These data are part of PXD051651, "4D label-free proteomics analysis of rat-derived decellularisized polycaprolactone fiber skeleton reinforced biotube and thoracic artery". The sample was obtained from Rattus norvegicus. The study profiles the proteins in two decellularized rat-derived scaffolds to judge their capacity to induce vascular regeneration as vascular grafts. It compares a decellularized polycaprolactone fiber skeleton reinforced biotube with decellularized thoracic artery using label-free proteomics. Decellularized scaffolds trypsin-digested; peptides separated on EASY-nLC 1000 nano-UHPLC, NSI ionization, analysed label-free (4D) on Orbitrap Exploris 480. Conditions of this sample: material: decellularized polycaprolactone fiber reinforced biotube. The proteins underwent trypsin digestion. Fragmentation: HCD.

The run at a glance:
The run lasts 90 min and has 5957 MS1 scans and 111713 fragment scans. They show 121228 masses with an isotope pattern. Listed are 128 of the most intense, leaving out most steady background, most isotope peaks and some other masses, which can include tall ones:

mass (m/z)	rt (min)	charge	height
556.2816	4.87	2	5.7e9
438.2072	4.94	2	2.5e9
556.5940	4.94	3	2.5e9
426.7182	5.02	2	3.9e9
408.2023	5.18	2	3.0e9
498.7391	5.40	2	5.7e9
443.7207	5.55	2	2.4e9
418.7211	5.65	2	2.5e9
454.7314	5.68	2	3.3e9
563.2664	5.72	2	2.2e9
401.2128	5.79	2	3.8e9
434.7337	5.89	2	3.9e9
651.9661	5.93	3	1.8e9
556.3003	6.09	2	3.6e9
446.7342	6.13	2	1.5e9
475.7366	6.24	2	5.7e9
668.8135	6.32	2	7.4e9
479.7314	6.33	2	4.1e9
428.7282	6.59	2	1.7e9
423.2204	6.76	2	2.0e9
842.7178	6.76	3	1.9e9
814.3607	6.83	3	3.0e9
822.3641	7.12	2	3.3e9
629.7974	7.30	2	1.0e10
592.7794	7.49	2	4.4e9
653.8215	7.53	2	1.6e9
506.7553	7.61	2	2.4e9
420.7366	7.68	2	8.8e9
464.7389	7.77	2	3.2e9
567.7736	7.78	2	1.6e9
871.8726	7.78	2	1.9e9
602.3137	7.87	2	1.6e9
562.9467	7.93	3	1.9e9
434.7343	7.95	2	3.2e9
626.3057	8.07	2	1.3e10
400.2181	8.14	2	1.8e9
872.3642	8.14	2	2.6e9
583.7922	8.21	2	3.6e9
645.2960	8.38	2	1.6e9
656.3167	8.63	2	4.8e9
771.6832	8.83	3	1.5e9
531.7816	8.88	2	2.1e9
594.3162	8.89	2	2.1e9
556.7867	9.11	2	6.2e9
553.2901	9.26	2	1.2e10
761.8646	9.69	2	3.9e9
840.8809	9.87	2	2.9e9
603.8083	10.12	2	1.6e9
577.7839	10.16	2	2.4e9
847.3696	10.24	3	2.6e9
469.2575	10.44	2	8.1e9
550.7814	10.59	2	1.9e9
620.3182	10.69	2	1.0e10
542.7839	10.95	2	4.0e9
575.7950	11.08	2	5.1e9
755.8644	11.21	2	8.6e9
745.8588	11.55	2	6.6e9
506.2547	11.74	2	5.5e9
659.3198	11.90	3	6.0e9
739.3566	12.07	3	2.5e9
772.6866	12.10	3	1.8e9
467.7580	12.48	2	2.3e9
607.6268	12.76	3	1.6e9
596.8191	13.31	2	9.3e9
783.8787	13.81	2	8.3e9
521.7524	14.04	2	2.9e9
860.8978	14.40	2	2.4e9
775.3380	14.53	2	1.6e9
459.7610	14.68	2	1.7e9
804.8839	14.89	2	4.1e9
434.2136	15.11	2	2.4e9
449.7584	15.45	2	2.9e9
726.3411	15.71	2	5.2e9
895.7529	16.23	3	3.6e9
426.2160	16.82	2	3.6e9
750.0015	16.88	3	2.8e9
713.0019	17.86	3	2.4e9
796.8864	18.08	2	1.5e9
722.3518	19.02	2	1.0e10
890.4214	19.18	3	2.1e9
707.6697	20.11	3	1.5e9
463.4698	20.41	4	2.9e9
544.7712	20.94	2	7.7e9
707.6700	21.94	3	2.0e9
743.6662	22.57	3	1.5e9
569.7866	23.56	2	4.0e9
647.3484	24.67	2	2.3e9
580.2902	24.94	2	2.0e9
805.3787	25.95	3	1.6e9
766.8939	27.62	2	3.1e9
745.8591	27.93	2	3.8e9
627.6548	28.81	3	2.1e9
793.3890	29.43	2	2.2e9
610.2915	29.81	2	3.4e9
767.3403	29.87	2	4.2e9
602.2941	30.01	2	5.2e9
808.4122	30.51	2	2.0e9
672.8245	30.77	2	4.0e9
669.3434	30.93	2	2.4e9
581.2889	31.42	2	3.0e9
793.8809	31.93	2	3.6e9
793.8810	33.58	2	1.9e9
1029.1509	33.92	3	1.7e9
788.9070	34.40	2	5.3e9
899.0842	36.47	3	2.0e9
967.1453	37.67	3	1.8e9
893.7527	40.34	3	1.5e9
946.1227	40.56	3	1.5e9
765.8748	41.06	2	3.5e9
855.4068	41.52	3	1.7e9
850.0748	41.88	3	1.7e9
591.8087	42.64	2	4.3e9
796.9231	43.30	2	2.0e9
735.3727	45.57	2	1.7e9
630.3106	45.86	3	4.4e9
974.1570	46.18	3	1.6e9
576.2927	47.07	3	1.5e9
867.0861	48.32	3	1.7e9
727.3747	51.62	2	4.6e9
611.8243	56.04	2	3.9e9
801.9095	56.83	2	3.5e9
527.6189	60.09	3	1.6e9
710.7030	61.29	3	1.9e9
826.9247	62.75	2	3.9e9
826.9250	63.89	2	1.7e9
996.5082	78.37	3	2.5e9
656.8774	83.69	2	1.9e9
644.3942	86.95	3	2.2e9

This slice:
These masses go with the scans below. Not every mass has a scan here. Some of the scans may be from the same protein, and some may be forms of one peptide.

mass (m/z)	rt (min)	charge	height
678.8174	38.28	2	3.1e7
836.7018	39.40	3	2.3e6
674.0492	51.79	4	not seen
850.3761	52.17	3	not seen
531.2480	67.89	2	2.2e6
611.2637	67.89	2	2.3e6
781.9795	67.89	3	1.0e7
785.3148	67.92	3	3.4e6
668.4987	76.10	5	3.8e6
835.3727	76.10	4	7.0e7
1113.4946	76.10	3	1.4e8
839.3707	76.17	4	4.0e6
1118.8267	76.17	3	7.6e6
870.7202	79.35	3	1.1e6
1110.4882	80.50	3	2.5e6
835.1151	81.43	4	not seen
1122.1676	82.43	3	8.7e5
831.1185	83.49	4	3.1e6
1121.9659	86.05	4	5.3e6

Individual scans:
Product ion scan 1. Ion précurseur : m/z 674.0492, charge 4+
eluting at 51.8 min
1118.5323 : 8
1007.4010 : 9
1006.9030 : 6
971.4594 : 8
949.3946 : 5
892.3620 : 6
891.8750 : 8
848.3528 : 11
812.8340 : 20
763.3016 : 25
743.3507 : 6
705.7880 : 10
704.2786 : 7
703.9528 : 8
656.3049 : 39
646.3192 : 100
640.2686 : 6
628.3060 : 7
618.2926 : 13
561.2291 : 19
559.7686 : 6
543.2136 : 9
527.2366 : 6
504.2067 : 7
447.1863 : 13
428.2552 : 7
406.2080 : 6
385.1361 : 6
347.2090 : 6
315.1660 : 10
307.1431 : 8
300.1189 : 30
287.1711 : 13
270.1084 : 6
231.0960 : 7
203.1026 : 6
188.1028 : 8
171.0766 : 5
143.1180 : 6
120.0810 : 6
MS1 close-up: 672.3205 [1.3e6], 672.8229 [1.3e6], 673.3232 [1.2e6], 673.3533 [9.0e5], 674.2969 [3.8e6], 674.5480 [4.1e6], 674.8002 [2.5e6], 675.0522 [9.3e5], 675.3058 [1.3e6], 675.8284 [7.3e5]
Marked peaks: y2 +C[Carbamidomethyl]K 307.1431, y3 +V 406.2080, y5 +PD 618.2926, y10^2 640.2686, y11^2 +M 705.7880, y12^2 +D 763.3016, y13^2 +V 812.8340, y14^2 +A 848.3528, y15^2 +S 891.8750, y16^2 +D 949.3946, y17^2 +D 1006.9030, y18^3 +P 703.9528, b4 315.1660, b5 +I 428.2552, y4-NH3 504.2067, a4 287.1711, int. GPD 270.1084, int. GPDD 385.1361, y17^2+i 1007.4010
Putative peptide: GSGIIVGPDDSAVDMDEC[Carbamidomethyl]KEPDVC[Carbamidomethyl]K
Reliability: 99%
From: Fibrillin-1 (Fbn1, A6HPX0)

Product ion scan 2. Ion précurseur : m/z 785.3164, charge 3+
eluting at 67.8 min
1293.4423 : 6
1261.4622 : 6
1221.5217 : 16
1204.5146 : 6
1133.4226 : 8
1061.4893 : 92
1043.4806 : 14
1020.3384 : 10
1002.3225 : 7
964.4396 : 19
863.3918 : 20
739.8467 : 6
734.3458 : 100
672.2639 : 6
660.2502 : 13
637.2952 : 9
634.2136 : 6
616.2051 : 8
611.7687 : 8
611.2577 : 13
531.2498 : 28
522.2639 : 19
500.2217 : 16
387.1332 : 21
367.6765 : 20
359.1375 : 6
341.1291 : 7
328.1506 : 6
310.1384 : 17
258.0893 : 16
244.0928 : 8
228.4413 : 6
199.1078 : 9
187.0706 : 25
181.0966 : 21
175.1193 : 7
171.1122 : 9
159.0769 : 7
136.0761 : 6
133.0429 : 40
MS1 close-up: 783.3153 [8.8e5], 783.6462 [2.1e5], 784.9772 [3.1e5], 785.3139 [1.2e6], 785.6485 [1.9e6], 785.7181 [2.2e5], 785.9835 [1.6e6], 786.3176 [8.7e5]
Marked peaks: y1 +R 175.1193, y4 +EAF 522.2639, y5 +D 637.2952, y6 +P 734.3458, y6^2 367.6765, y7 +E 863.3918, y8 +T 964.4396, y9 +P 1061.4893, y9^2 531.2498, y10 +C[Carbamidomethyl] 1221.5217, y10^2 611.2577, b2 +GE 187.0706, b3 +G 244.0928, b6 +W[Dioxidation]GD 634.2136, b9 +PC[Carbamidomethyl]E 1020.3384, b10 +L 1133.4226, b11 +C[Carbamidomethyl] 1293.4423, y9-H2O 1043.4806, b6-H2O 616.2051, b9-H2O 1002.3225, a2 159.0769, int. PT-CO 171.1122, int. PT-H2O 181.0966, int. PT 199.1078, int. PC[Carbamidomethyl] 258.0893, int. PTE-H2O 310.1384, int. PTE 328.1506, int. C[Carbamidomethyl]PT-H2O 341.1291, int. C[Carbamidomethyl]PT 359.1375, int. PC[Carbamidomethyl]E 387.1332, int. PC[Carbamidomethyl]EL 500.2217, int. PC[Carbamidomethyl]ELC[Carbamidomethyl] 660.2502, immonium C(cam) 133.0429
Putative peptide: GEGW[Dioxidation]GDPC[Carbamidomethyl]ELC[Carbamidomethyl]PTEPDEAFR
Reliability: 85%
From: Fibrillin-1 (Fbn1, A6HPX0)

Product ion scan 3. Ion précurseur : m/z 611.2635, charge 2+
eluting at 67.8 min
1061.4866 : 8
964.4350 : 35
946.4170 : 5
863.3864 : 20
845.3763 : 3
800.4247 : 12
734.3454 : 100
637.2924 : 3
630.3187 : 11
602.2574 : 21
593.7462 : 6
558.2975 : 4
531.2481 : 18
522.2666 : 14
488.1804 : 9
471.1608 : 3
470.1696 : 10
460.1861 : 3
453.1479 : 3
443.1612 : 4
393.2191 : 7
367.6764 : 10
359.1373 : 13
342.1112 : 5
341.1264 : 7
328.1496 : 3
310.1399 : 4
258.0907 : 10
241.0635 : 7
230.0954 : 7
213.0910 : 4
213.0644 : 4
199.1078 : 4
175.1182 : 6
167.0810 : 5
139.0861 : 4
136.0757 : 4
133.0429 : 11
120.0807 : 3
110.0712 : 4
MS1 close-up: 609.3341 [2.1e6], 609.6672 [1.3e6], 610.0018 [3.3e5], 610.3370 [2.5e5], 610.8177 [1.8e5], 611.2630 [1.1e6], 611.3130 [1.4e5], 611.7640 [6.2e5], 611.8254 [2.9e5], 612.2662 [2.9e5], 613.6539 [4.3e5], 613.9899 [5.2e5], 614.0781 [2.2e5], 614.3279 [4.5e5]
Relative to scan 2, this peptide measures about 1132.41 Da lighter. Recurring here: scan 2's y4, y5, y6, y6^2, y7, y8, y9 and y9^2.
Marked peaks: y1 +R 175.1182, y3 +AF 393.2191, y4 +E 522.2666, y5 +D 637.2924, y6 +P 734.3454, y6^2 367.6764, y7 +E 863.3864, y8 +T 964.4350, y9 +P 1061.4866, y9^2 531.2481, b2 +C[Carbamidomethyl]P 258.0907, b3 +T 359.1373, b4 +E 488.1804, y7-H2O 845.3763, y8-H2O 946.4170, b3-H2O 341.1264, b4-H2O 470.1696, a1 133.0429, a2 230.0954, a4 460.1861, prec-H2O^2 602.2574, int. PT 199.1078, int. PTE-H2O 310.1399, int. PTE 328.1496, immonium F 120.0807
Putative peptide: C[Carbamidomethyl]PTEPDEAFR
Reliability: 99%
From: Fibrillin-1 (Fbn1, A6HPX0)

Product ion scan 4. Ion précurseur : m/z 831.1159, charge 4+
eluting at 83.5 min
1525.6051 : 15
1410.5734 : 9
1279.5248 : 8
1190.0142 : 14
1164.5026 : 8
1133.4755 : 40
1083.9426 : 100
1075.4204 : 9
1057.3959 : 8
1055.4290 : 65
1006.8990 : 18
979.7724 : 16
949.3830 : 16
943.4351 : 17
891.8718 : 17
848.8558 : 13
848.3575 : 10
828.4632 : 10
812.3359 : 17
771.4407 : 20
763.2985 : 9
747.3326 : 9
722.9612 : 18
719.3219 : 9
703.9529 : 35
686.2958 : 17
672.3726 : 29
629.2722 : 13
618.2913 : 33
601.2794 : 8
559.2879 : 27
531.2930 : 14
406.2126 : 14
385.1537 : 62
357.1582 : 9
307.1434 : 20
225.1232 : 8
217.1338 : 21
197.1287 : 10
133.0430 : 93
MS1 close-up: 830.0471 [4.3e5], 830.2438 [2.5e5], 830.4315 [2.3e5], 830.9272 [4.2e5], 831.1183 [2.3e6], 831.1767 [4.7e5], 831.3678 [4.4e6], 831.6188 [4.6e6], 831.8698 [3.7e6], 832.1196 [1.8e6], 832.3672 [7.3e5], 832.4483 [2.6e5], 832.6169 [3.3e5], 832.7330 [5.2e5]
Relative to scan 1, this peptide measures about 628.27 Da heavier. Recurring here: scan 1's y3, y5, y12^2, y14^2, y15^2, y16^2, y17^2 and y18^3. Shifted by that mass: that scan's b4 to 943.4351 (b9 here).
Marked peaks: y2 +C[Carbamidomethyl]K 307.1434, y3 +V 406.2126, y5 +PD 618.2913, y6 +E 747.3326, y9 +EC[Carbamidomethyl]K 1164.5026, y10 +D 1279.5248, y11 +M 1410.5734, y12 +D 1525.6051, y12^2 763.2985, y14^2 +AV 848.3575, y15^2 +S 891.8718, y16^2 +D 949.3830, y17^2 +D 1006.8990, y18^2 +P 1055.4290, y18^3 703.9529, y19^2 +G 1083.9426, y19^3 722.9612, y20^2 +V 1133.4755, y21^2 +I 1190.0142, y27^3 979.7724, b2 +[Gln->pyro-Glu]-QI 225.1232, b3 +C[Carbamidomethyl] 385.1537, b5 +PF 629.2722, b6 +G 686.2958, b9 +SGI 943.4351, y19-NH3^2 1075.4204, b8-H2O 812.3359, a2 197.1287, a3 357.1582, a5 601.2794, int. PFGSGI 559.2879, immonium C(cam) 133.0430, y14^2+i 848.8558
Putative peptide: [Gln->pyro-Glu]-QIC[Carbamidomethyl]PFGSGIIVGPDDSAVDMDEC[Carbamidomethyl]KEPDVC[Carbamidomethyl]K
Reliability: 99%
From: Fibrillin-1 (Fbn1, A6HPX0)

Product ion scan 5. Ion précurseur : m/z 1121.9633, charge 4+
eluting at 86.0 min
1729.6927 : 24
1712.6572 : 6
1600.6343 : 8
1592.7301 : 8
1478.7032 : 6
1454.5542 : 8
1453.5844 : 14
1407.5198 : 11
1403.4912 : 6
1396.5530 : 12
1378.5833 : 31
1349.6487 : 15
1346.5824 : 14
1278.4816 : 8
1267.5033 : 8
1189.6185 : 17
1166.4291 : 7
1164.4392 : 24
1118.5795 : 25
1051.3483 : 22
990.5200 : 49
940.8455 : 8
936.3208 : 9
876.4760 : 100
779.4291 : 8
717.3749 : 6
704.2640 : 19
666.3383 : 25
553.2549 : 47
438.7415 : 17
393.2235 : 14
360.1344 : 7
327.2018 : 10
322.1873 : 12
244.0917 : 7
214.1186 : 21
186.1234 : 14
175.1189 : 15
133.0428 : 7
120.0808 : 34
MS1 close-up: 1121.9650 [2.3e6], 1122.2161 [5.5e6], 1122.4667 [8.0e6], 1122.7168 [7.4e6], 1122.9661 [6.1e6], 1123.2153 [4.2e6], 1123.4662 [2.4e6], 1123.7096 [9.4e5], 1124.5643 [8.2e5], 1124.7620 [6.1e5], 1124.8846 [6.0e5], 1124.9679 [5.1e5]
Marked peaks: y1 +R 175.1189, y2 +F 322.1873, y3 +A 393.2235, y4 +C[Carbamidomethyl] 553.2549, y5 +L 666.3383, y6 +L 779.4291, y7 +P 876.4760, y7^2 438.7415, y8 +N 990.5200, y9 +Q 1118.5795, y10 +A 1189.6185, y11 +C[Carbamidomethyl] 1349.6487, y12 +E 1478.7032, y13 +N 1592.7301, y23^2 1378.5833, b2 +NV 214.1186, b3 +I 327.2018, b11 1267.5033, b12 +E 1396.5530, b13 +G 1453.5844, b14 +F 1600.6343, b15 +E 1729.6927, y23-CH4SO^2 1346.5824, b15-NH3 1712.6572, a2 186.1234, int. NE 244.0917, int. C[Carbamidomethyl]AQ 360.1344, immonium F 120.0808, immonium C(cam) 133.0428
Putative peptide: NVIGGFEC[Carbamidomethyl]TC[Carbamidomethyl]EEGFEPGPM[Oxidation]M[Oxidation]TC[Carbamidomethyl]EDINEC[Carbamidomethyl]AQNPLLC[Carbamidomethyl]AFR
Reliability: 98%
From: Fibrillin-1 (Fbn1, A6HPX0)

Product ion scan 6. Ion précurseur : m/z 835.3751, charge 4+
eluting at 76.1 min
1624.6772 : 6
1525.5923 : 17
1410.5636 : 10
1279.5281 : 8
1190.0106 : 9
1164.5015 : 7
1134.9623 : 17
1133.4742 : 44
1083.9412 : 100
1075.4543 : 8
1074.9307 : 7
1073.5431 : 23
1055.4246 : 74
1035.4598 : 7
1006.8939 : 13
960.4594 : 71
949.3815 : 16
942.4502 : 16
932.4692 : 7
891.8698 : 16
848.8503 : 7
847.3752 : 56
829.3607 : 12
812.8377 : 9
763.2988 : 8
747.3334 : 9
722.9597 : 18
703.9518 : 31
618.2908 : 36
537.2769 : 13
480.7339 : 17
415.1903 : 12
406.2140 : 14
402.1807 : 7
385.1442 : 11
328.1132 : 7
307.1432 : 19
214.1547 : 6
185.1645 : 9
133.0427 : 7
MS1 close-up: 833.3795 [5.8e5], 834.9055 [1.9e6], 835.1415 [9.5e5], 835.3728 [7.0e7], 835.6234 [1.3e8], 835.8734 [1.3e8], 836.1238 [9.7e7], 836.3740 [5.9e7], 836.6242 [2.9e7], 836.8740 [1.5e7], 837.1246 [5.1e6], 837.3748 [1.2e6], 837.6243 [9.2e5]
Compared with scan 4, this peptide measures about 17.04 Da heavier. Recurring here: that scan's y16^2, y17^2, y18^2, y18^3, y19^2, y19^3, y20^2 and y21^2. Shifted by that mass: scan 4's b3 to 402.1807, b9 to 960.4594.
Marked peaks: y2 +C[Carbamidomethyl]K 307.1432, y3 +V 406.2140, y5 +PD 618.2908, y6 +E 747.3334, y8 +C[Carbamidomethyl]K 1035.4598, y9 +E 1164.5015, y10 +D 1279.5281, y11 +M 1410.5636, y12 +D 1525.5923, y12^2 763.2988, y13 +V 1624.6772, y13^2 812.8377, y15^2 +SA 891.8698, y16^2 +D 949.3815, y17^2 +D 1006.8939, y18^2 +P 1055.4246, y18^3 703.9518, y19^2 +G 1083.9412, y19^3 722.9597, y20^2 +V 1133.4742, y21^2 +I 1190.0106, b3 +QIC[Carbamidomethyl] 402.1807, b8 847.3752, b9 +I 960.4594, b10 +I 1073.5431, y19-H2O^2 1074.9307, b8-H2O 829.3607, b9-H2O 942.4502, a2 214.1547, a9 932.4692, int. PDD 328.1132, immonium C(cam) 133.0427
Putative peptide: QIC[Carbamidomethyl]PFGSGIIVGPDDSAVDMDEC[Carbamidomethyl]KEPDVC[Carbamidomethyl]K
Reliability: 99%
From: Fibrillin-1 (Fbn1, A6HPX0)

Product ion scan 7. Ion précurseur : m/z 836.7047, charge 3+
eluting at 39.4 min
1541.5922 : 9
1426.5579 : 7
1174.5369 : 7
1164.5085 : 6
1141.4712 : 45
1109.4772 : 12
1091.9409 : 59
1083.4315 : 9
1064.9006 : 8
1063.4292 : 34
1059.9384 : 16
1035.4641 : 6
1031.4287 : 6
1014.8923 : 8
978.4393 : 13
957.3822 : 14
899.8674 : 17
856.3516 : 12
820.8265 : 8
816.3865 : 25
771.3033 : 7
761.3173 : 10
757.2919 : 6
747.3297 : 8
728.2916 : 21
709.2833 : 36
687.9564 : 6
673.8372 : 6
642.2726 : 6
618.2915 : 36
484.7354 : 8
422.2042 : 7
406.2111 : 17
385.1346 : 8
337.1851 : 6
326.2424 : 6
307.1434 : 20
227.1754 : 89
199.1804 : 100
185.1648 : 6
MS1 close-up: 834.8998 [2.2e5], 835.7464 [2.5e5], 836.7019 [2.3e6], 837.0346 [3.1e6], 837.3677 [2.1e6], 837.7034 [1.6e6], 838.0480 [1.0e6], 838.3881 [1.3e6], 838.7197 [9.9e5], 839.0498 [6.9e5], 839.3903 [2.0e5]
Relative to scan 1, this peptide measures about 185.08 Da lighter. Recurring here: scan 1's y2, y3 and y5.
Marked peaks: y2 +C[Carbamidomethyl]K 307.1434, y3 +V 406.2111, y5 +PD 618.2915, y6 +E 747.3297, y8 +C[Carbamidomethyl]K 1035.4641, y9 +E 1164.5085, y11 +M[Oxidation]D 1426.5579, y12 +D 1541.5922, y12^2 771.3033, y13^2 +V 820.8265, y14^2 +A 856.3516, y15^2 +S 899.8674, y16^2 +D 957.3822, y17^2 +D 1014.8923, y18^2 +P 1063.4292, y19^2 +G 1091.9409, y19^3 728.2916, y20^2 +V 1141.4712, y20^3 761.3173, b2 +II 227.1754, b3 +V 326.2424, y18-CH4SO^2 1031.4287, y19-CH4SO^2 1059.9384, y19-NH3^2 1083.4315, a2 199.1804, int. GPDD 385.1346
Putative peptide: IIVGPDDSAVDM[Oxidation]DEC[Carbamidomethyl]KEPDVC[Carbamidomethyl]K
Reliability: 99%
From: Fibrillin-1 (Fbn1, A6HPX0)

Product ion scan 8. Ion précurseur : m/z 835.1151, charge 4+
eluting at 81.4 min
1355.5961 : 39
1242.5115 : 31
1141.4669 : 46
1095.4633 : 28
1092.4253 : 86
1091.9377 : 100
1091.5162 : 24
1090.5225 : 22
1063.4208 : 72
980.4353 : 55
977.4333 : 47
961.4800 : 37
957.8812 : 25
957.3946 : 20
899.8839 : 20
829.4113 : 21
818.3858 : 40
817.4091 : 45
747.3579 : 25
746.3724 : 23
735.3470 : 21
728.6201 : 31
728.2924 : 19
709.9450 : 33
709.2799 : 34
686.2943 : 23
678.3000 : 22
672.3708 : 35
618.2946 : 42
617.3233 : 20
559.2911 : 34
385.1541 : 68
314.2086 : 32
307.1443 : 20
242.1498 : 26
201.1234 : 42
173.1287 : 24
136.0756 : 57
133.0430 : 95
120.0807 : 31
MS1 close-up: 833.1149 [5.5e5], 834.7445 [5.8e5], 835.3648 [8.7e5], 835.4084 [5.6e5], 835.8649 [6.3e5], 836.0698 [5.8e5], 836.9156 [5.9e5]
Relative to scan 4, this peptide measures about 16.00 Da heavier. The peaks in common include scan 4's b3, b6, y2 and y5. Shifted by that mass, divided by the ion's charge: that scan's y15^2 to 899.8839, y16^2 to 957.3946, y18^2 to 1063.4208, y18^3 to 709.2799, y19^2 to 1091.9377.
Marked peaks: y2 +C[Carbamidomethyl]K 307.1443, y5 +PDV 618.2946, y15^2 899.8839, y16^2 +D 957.3946, y18^2 +PD 1063.4208, y18^3 709.2799, y19^2 +G 1091.9377, y19^3 728.2924, y20^2 +V 1141.4669, b3 +[Gln->pyro-Glu]-QIC[Carbamidomethyl] 385.1541, b6 +PFG 686.2943, int. PFGSGI 559.2911, immonium F 120.0807, immonium C(cam) 133.0430, y19^3+i 728.6201
Putative peptide: [Gln->pyro-Glu]-QIC[Carbamidomethyl]PFGSGIIVGPDDSAVDM[Oxidation]DEC[Carbamidomethyl]KEPDVC[Carbamidomethyl]K
Reliability: 90%
From: Fibrillin-1 (Fbn1, A6HPX0)

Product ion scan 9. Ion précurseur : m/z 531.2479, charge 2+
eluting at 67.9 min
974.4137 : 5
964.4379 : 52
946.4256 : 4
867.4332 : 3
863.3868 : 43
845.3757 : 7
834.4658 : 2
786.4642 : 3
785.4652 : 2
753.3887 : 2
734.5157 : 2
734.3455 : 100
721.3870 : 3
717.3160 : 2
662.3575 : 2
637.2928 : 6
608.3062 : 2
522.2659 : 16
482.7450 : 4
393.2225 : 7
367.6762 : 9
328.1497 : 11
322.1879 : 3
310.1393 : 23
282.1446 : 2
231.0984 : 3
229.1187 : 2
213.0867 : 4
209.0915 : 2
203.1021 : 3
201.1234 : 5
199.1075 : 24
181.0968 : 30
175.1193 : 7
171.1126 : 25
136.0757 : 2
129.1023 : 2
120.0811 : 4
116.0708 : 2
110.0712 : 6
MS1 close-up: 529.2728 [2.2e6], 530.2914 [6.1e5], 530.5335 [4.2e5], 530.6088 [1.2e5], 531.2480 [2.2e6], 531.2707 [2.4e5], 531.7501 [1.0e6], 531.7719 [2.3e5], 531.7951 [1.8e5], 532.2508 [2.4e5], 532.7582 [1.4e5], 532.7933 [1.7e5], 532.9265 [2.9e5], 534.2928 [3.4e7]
Compared with scan 3, this peptide measures about 160.03 Da lighter. The two peak together, so the shorter may have broken off the longer in the ion source. Recurring here: that scan's y1, y3, y4, y5, y6, y6^2, y7 and y8. Moved by the same mass: that scan's b3 to 199.1075 (b2 here), b4 to 328.1497 (b3 here).
Marked peaks: y1 +R 175.1193, y2 +F 322.1879, y3 +A 393.2225, y4 +E 522.2659, y5 +D 637.2928, y6 +P 734.3455, y6^2 367.6762, y7 +E 863.3868, y8 +T 964.4379, b2 +PT 199.1075, b3 +E 328.1497, y6-NH3 717.3160, y7-H2O 845.3757, y8-H2O 946.4256, b2-H2O 181.0968, b3-H2O 310.1393, a2 171.1126, int. TE-CO 203.1021, int. PD 213.0867, int. TE 231.0984, immonium F 120.0811
Putative peptide: PTEPDEAFR
Reliability: 99%
From: Fibrillin-1 (Fbn1, A6HPX0)

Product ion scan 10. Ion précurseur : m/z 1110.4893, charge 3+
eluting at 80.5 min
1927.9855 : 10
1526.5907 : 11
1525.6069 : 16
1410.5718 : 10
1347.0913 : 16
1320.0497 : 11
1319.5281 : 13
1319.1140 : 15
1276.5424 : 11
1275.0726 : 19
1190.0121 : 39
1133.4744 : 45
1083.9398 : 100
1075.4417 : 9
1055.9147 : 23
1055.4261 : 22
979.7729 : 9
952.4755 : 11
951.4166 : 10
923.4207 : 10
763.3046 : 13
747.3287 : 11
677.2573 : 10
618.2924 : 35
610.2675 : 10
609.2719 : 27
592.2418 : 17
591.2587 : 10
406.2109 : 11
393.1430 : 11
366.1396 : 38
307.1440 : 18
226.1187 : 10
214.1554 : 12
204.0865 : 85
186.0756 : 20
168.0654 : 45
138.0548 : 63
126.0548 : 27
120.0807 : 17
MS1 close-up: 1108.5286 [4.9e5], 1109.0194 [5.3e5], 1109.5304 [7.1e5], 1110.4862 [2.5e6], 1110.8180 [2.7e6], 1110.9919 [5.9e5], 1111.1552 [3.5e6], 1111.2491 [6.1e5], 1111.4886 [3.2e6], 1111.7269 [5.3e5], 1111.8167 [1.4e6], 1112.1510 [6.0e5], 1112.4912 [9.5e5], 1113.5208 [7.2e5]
Marked peaks: y2 +C[Carbamidomethyl]K 307.1440, y3 +V 406.2109, y5 +PD 618.2924, y6 +E 747.3287, y11 1410.5718, y12 +D 1525.6069, y12^2 763.3046, y18^2 1055.4261, y19^2 +G 1083.9398, y20^2 +V 1133.4744, y21^2 +I 1190.0121, y23^2 +GI 1275.0726, y25^2 +GS 1347.0913, y27^3 +PF 979.7729, b3 +QIC[Trioxidation] 393.1430, b9 951.4166, y19-NH3^2 1075.4417, b6-NH3 677.2573, a2 214.1554, immonium F 120.0807
Putative peptide: QIC[Trioxidation]PFGSGIIVGPDDSAVDMDEC[Carbamidomethyl]KEPDVC[Carbamidomethyl]K
Reliability: 40%
From: Fibrillin-1 (Fbn1, A6HPX0), if the peptide is right

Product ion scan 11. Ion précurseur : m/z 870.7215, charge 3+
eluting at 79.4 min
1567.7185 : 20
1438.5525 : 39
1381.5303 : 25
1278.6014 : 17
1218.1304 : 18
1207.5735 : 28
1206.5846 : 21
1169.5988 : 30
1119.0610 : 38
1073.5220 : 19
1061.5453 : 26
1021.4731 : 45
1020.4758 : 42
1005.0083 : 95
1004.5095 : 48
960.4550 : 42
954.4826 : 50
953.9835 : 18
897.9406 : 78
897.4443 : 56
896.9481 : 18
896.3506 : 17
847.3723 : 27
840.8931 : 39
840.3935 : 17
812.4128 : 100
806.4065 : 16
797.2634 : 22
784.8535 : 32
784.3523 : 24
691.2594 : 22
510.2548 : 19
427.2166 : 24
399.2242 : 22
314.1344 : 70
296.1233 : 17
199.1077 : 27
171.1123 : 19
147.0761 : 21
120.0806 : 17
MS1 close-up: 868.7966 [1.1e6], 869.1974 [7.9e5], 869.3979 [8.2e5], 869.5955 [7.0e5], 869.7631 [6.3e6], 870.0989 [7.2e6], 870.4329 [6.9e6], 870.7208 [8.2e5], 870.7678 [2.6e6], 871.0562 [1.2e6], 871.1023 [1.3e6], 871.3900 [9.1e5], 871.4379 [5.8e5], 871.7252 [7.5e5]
Against scan 6, this peptide measures about 728.33 Da lighter. Shared peaks include scan 6's b8 and b9. Moved by the same mass, divided by the ion's charge: that scan's y13 to 896.3506 (y7 here), y18^2 to 691.2594 (y12^2 here).
Marked peaks: y7 896.3506, y12 1381.5303, y12^2 691.2594, y13 +G 1438.5525, b8 847.3723, b9 +I 960.4550, immonium F 120.0806
Putative peptide: QIC[Carbamidomethyl]PFGSGIIVGPDDSAVDMDEC[Carbamidomethyl]K
Reliability: 60%
From: Fibrillin-1 (Fbn1, A6HPX0), if the peptide is right

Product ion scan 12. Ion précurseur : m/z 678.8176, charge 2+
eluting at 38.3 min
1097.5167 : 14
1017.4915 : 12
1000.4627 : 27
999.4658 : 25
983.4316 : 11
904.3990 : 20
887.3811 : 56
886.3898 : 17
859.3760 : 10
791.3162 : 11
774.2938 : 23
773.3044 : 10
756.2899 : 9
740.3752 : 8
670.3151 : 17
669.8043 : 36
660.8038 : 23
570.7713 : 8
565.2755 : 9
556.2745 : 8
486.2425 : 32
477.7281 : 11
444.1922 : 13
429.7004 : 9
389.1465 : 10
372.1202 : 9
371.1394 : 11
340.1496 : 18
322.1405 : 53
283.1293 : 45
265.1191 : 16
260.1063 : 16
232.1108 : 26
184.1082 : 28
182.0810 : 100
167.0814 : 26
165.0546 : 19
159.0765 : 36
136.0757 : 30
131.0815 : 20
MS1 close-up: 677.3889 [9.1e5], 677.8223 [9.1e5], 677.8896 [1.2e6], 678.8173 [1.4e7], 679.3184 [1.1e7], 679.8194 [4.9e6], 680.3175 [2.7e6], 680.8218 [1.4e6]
Marked peaks: y1 +Y 182.0810, y2 +T 283.1293, y3 +G 340.1496, y9 1097.5167, b2 +QM 260.1063, b3 +E 389.1465, b6 +C[Carbamidomethyl]KN 791.3162, b7 +L 904.3990, b8 +I 1017.4915, y2-H2O 265.1191, y3-H2O 322.1405, b3-H2O 371.1394, b3-NH3 372.1202, b6-H2O 773.3044, b6-NH3 774.2938, b7-H2O 886.3898, b7-NH3 887.3811, b7-NH3^2 444.1922, b8-H2O 999.4658, b8-NH3 1000.4627, a2 232.1108, prec-H2O^2 669.8043, int. GT-CO 131.0815, int. GT 159.0765, immonium Y 136.0757
Putative peptide: QMEC[Carbamidomethyl]KNLIGTY
Reliability: 99%
From: Fibrillin-1 (Fbn1, A6HPX0)

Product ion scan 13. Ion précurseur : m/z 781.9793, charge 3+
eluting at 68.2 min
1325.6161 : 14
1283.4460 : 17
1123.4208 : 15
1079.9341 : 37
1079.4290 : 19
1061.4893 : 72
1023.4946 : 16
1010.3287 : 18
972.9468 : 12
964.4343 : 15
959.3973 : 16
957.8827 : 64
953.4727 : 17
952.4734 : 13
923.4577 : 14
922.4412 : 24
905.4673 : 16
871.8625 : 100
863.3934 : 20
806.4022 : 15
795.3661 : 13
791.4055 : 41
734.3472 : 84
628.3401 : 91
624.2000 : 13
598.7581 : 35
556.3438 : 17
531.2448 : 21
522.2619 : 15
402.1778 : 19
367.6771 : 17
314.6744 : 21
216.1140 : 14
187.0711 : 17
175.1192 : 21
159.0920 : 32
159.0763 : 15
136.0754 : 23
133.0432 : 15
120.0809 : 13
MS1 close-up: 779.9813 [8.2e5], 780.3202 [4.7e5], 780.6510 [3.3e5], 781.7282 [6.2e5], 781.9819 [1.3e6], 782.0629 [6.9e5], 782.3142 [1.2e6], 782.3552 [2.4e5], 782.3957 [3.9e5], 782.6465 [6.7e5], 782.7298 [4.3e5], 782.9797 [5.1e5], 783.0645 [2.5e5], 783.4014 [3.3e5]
Relative to scan 2, the neutral mass is about 10.01 Da lighter. The peaks in common include that scan's y1, y4, y6, y6^2, y7, y8, y9 and y9^2. Shifted by that mass: scan 2's b9 to 1010.3287, b10 to 1123.4208, b11 to 1283.4460.
Marked peaks: y1 +R 175.1192, y4 +EAF 522.2619, y6 +PD 734.3472, y6^2 367.6771, y7 +E 863.3934, y8 +T 964.4343, y9 +P 1061.4893, y9^2 531.2448, y14^2 871.8625, y16^2 +GD 957.8827, y18^2 +GW 1079.4290, b2 +GE 187.0711, b9 1010.3287, b10 +L 1123.4208, b11 +C[Carbamidomethyl] 1283.4460, a2 159.0763, immonium F 120.0809, immonium C(cam) 133.0432, immonium W 159.0920, y18^2+i 1079.9341
Putative peptide: GEGWGDPC[Carbamidomethyl]ELC[Carbamidomethyl]PTEPDEAFR and a sodium ion in place of a proton (+21.982 Da), position not fixed by the fragments
Reliability: 90%
From: Fibrillin-1 (Fbn1, A6HPX0)

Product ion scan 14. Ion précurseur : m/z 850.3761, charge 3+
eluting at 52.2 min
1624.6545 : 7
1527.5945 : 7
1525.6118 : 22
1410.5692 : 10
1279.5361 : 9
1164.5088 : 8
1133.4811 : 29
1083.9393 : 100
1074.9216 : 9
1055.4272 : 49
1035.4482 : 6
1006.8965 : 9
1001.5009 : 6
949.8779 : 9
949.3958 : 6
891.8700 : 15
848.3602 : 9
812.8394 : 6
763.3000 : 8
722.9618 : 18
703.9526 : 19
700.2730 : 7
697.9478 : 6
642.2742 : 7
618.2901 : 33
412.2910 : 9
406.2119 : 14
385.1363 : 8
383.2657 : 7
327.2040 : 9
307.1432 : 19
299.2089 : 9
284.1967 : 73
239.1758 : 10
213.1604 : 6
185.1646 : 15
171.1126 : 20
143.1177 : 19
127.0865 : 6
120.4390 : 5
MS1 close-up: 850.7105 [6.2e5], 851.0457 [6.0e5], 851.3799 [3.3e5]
Relative to scan 1, this peptide measures about 144.06 Da lighter. Shared peaks include scan 1's y3, y5, y12^2, y13^2, y14^2, y15^2, y16^2 and y17^2. Shifted by that mass: scan 1's b5 to 284.1967 (b3 here).
Marked peaks: y2 +C[Carbamidomethyl]K 307.1432, y3 +V 406.2119, y5 +PD 618.2901, y8 +C[Carbamidomethyl]KE 1035.4482, y9 +E 1164.5088, y10 +D 1279.5361, y11 +M 1410.5692, y12 +D 1525.6118, y12^2 763.3000, y13 +V 1624.6545, y13^2 812.8394, y14^2 +A 848.3602, y15^2 +S 891.8700, y16^2 +D 949.3958, y17^2 +D 1006.8965, y18^2 +P 1055.4272, y19^2 +G 1083.9393, y20^2 +V 1133.4811, b2 +GI 171.1126, b3 +I 284.1967, b4 +V 383.2657, y19-H2O^2 1074.9216, a2 143.1177, int. IV-CO 185.1646, int. IV 213.1604, int. GPDD 385.1363
Putative peptide: GIIVGPDDSAVDMDEC[Carbamidomethyl]KEPDVC[Carbamidomethyl]K
Reliability: 99%
From: Fibrillin-1 (Fbn1, A6HPX0)

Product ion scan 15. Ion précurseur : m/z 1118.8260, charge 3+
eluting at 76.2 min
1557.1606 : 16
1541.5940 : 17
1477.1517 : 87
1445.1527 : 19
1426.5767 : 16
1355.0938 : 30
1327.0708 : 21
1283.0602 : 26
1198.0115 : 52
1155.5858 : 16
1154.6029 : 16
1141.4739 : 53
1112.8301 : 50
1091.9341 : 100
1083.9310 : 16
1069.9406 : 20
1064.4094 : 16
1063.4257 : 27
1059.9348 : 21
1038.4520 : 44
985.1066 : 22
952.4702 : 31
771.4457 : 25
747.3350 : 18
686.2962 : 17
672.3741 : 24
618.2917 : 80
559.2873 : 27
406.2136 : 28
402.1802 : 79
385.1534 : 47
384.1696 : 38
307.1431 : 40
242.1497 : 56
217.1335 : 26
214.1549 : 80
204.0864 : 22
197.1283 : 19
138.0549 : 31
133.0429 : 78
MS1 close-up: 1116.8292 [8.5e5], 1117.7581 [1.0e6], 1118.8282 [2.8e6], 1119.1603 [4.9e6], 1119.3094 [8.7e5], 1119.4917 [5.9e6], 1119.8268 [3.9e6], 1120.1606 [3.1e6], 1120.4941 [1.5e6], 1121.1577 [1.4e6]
Relative to scan 6, the neutral mass is about 15.98 Da heavier. Shared peaks include that scan's b3, y2, y3, y5 and y6. Moved by the same mass, divided by the ion's charge: that scan's y11 to 1426.5767, y12 to 1541.5940, y18^2 to 1063.4257, y19^2 to 1091.9341, y20^2 to 1141.4739.
Marked peaks: y2 +C[Carbamidomethyl]K 307.1431, y3 +V 406.2136, y5 +PD 618.2917, y6 +E 747.3350, y11 1426.5767, y12 +D 1541.5940, y18^2 1063.4257, y19^2 +G 1091.9341, y20^2 +V 1141.4739, y21^2 +I 1198.0115, y23^2 +GI 1283.0602, y25^2 +GS 1355.0938, y27^2 +PF 1477.1517, y27^3 985.1066, y28^2 +C[Carbamidomethyl] 1557.1606, y28^3 1038.4520, b2 +QI 242.1497, b3 +C[Carbamidomethyl] 402.1802, y19-CH4SO^2 1059.9348, y27-CH4SO^2 1445.1527, b3-H2O 384.1696, b3-NH3 385.1534, b6-NH3 686.2962, b11-H2O 1154.6029, b11-NH3 1155.5858, a2 214.1549, prec-H2O^3 1112.8301, int. PFGSGI 559.2873, immonium C(cam) 133.0429
Putative peptide: QIC[Carbamidomethyl]PFGSGIIVGPDDSAVDM[Oxidation]DEC[Carbamidomethyl]KEPDVC[Carbamidomethyl]K
Reliability: 90%
From: Fibrillin-1 (Fbn1, A6HPX0)

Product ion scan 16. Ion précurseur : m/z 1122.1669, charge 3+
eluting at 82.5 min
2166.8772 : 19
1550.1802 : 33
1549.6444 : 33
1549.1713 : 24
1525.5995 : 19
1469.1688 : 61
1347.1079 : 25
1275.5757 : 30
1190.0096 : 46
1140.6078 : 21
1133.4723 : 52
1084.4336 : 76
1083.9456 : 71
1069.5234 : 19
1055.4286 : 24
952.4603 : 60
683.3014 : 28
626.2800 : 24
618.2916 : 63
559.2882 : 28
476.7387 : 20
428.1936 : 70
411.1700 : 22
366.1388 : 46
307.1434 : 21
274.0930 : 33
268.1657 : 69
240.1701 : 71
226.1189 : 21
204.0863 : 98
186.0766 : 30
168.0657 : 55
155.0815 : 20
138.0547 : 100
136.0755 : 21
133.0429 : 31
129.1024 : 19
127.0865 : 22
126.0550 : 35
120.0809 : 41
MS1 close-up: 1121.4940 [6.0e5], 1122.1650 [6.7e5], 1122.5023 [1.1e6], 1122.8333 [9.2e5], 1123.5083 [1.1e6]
Marked peaks: y2 +C[Carbamidomethyl]K 307.1434, y5 +PDV 618.2916, y12 1525.5995, y18^2 1055.4286, y19 +G 2166.8772, y19^2 1083.9456, y20^2 +V 1133.4723, y21^2 +I 1190.0096, y25^2 1347.1079, y27^2 +PF 1469.1688, y28^2 +C[Carbamidomethyl] 1549.1713, b1 +[Delta:H(2)C(2)]-Q 155.0815, b2 +I 268.1657, b3 +C[Carbamidomethyl] 428.1936, y1-H2O 129.1024, b3-NH3 411.1700, a1 127.0865, a2 240.1701, int. PFGSGI 559.2882, immonium F 120.0809, immonium C(cam) 133.0429
Putative peptide: [Delta:H(2)C(2)]-QIC[Carbamidomethyl]PFGSGIIVGPDDSAVDMDEC[Carbamidomethyl]KEPDVC[Carbamidomethyl]K
Reliability: 40%
From: Fibrillin-1 (Fbn1, A6HPX0), if the peptide is right

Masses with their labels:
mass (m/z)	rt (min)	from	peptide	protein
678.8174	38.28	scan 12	QMEC[Carbamidomethyl]KNLIGTY	Fbn1
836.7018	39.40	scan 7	IIVGPDDSAVDM[Oxidation]DEC[Carbamidomethyl]KEPDVC[Carbamidomethyl]K	Fbn1
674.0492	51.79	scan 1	GSGIIVGPDDSAVDMDEC[Carbamidomethyl]KEPDVC[Carbamidomethyl]K	Fbn1
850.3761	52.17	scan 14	GIIVGPDDSAVDMDEC[Carbamidomethyl]KEPDVC[Carbamidomethyl]K	Fbn1
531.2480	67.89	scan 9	PTEPDEAFR	Fbn1
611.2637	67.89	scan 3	C[Carbamidomethyl]PTEPDEAFR	Fbn1
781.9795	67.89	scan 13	GEGWGDPC[Carbamidomethyl]ELC[Carbamidomethyl]PTEPDEAFR + a sodium ion in place of a proton (+21.982 Da) (site open)	Fbn1
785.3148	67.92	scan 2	GEGW[Dioxidation]GDPC[Carbamidomethyl]ELC[Carbamidomethyl]PTEPDEAFR	Fbn1
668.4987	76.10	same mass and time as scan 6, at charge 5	QIC[Carbamidomethyl]PFGSGIIVGPDDSAVDMDEC[Carbamidomethyl]KEPDVC[Carbamidomethyl]K	Fbn1
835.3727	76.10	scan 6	QIC[Carbamidomethyl]PFGSGIIVGPDDSAVDMDEC[Carbamidomethyl]KEPDVC[Carbamidomethyl]K	Fbn1
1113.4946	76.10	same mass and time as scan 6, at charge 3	QIC[Carbamidomethyl]PFGSGIIVGPDDSAVDMDEC[Carbamidomethyl]KEPDVC[Carbamidomethyl]K	Fbn1
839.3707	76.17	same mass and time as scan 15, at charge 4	QIC[Carbamidomethyl]PFGSGIIVGPDDSAVDM[Oxidation]DEC[Carbamidomethyl]KEPDVC[Carbamidomethyl]K	Fbn1
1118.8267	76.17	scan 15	QIC[Carbamidomethyl]PFGSGIIVGPDDSAVDM[Oxidation]DEC[Carbamidomethyl]KEPDVC[Carbamidomethyl]K	Fbn1
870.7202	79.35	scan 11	QIC[Carbamidomethyl]PFGSGIIVGPDDSAVDMDEC[Carbamidomethyl]K (uncertain)	Fbn1, if the peptide is right
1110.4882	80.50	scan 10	QIC[Trioxidation]PFGSGIIVGPDDSAVDMDEC[Carbamidomethyl]KEPDVC[Carbamidomethyl]K (only a guess)	Fbn1, if the peptide is right
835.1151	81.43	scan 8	[Gln->pyro-Glu]-QIC[Carbamidomethyl]PFGSGIIVGPDDSAVDM[Oxidation]DEC[Carbamidomethyl]KEPDVC[Carbamidomethyl]K	Fbn1
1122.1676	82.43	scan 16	[Delta:H(2)C(2)]-QIC[Carbamidomethyl]PFGSGIIVGPDDSAVDMDEC[Carbamidomethyl]KEPDVC[Carbamidomethyl]K (only a guess)	Fbn1, if the peptide is right
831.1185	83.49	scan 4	[Gln->pyro-Glu]-QIC[Carbamidomethyl]PFGSGIIVGPDDSAVDMDEC[Carbamidomethyl]KEPDVC[Carbamidomethyl]K	Fbn1
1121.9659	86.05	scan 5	NVIGGFEC[Carbamidomethyl]TC[Carbamidomethyl]EEGFEPGPM[Oxidation]M[Oxidation]TC[Carbamidomethyl]EDINEC[Carbamidomethyl]AQNPLLC[Carbamidomethyl]AFR	Fbn1

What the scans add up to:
- Scans 1, 2, 3, 4, 5, 6, 7, 8, 9, 12, 13, 14 and 15: 9 peptides of Fibrillin-1 (Fbn1, A6HPX0). These scans cover residues 2090-2139, 2184-2221 and 2263-2273 of its 2872 residues. Scans 10, 11 and 16 may belong here too.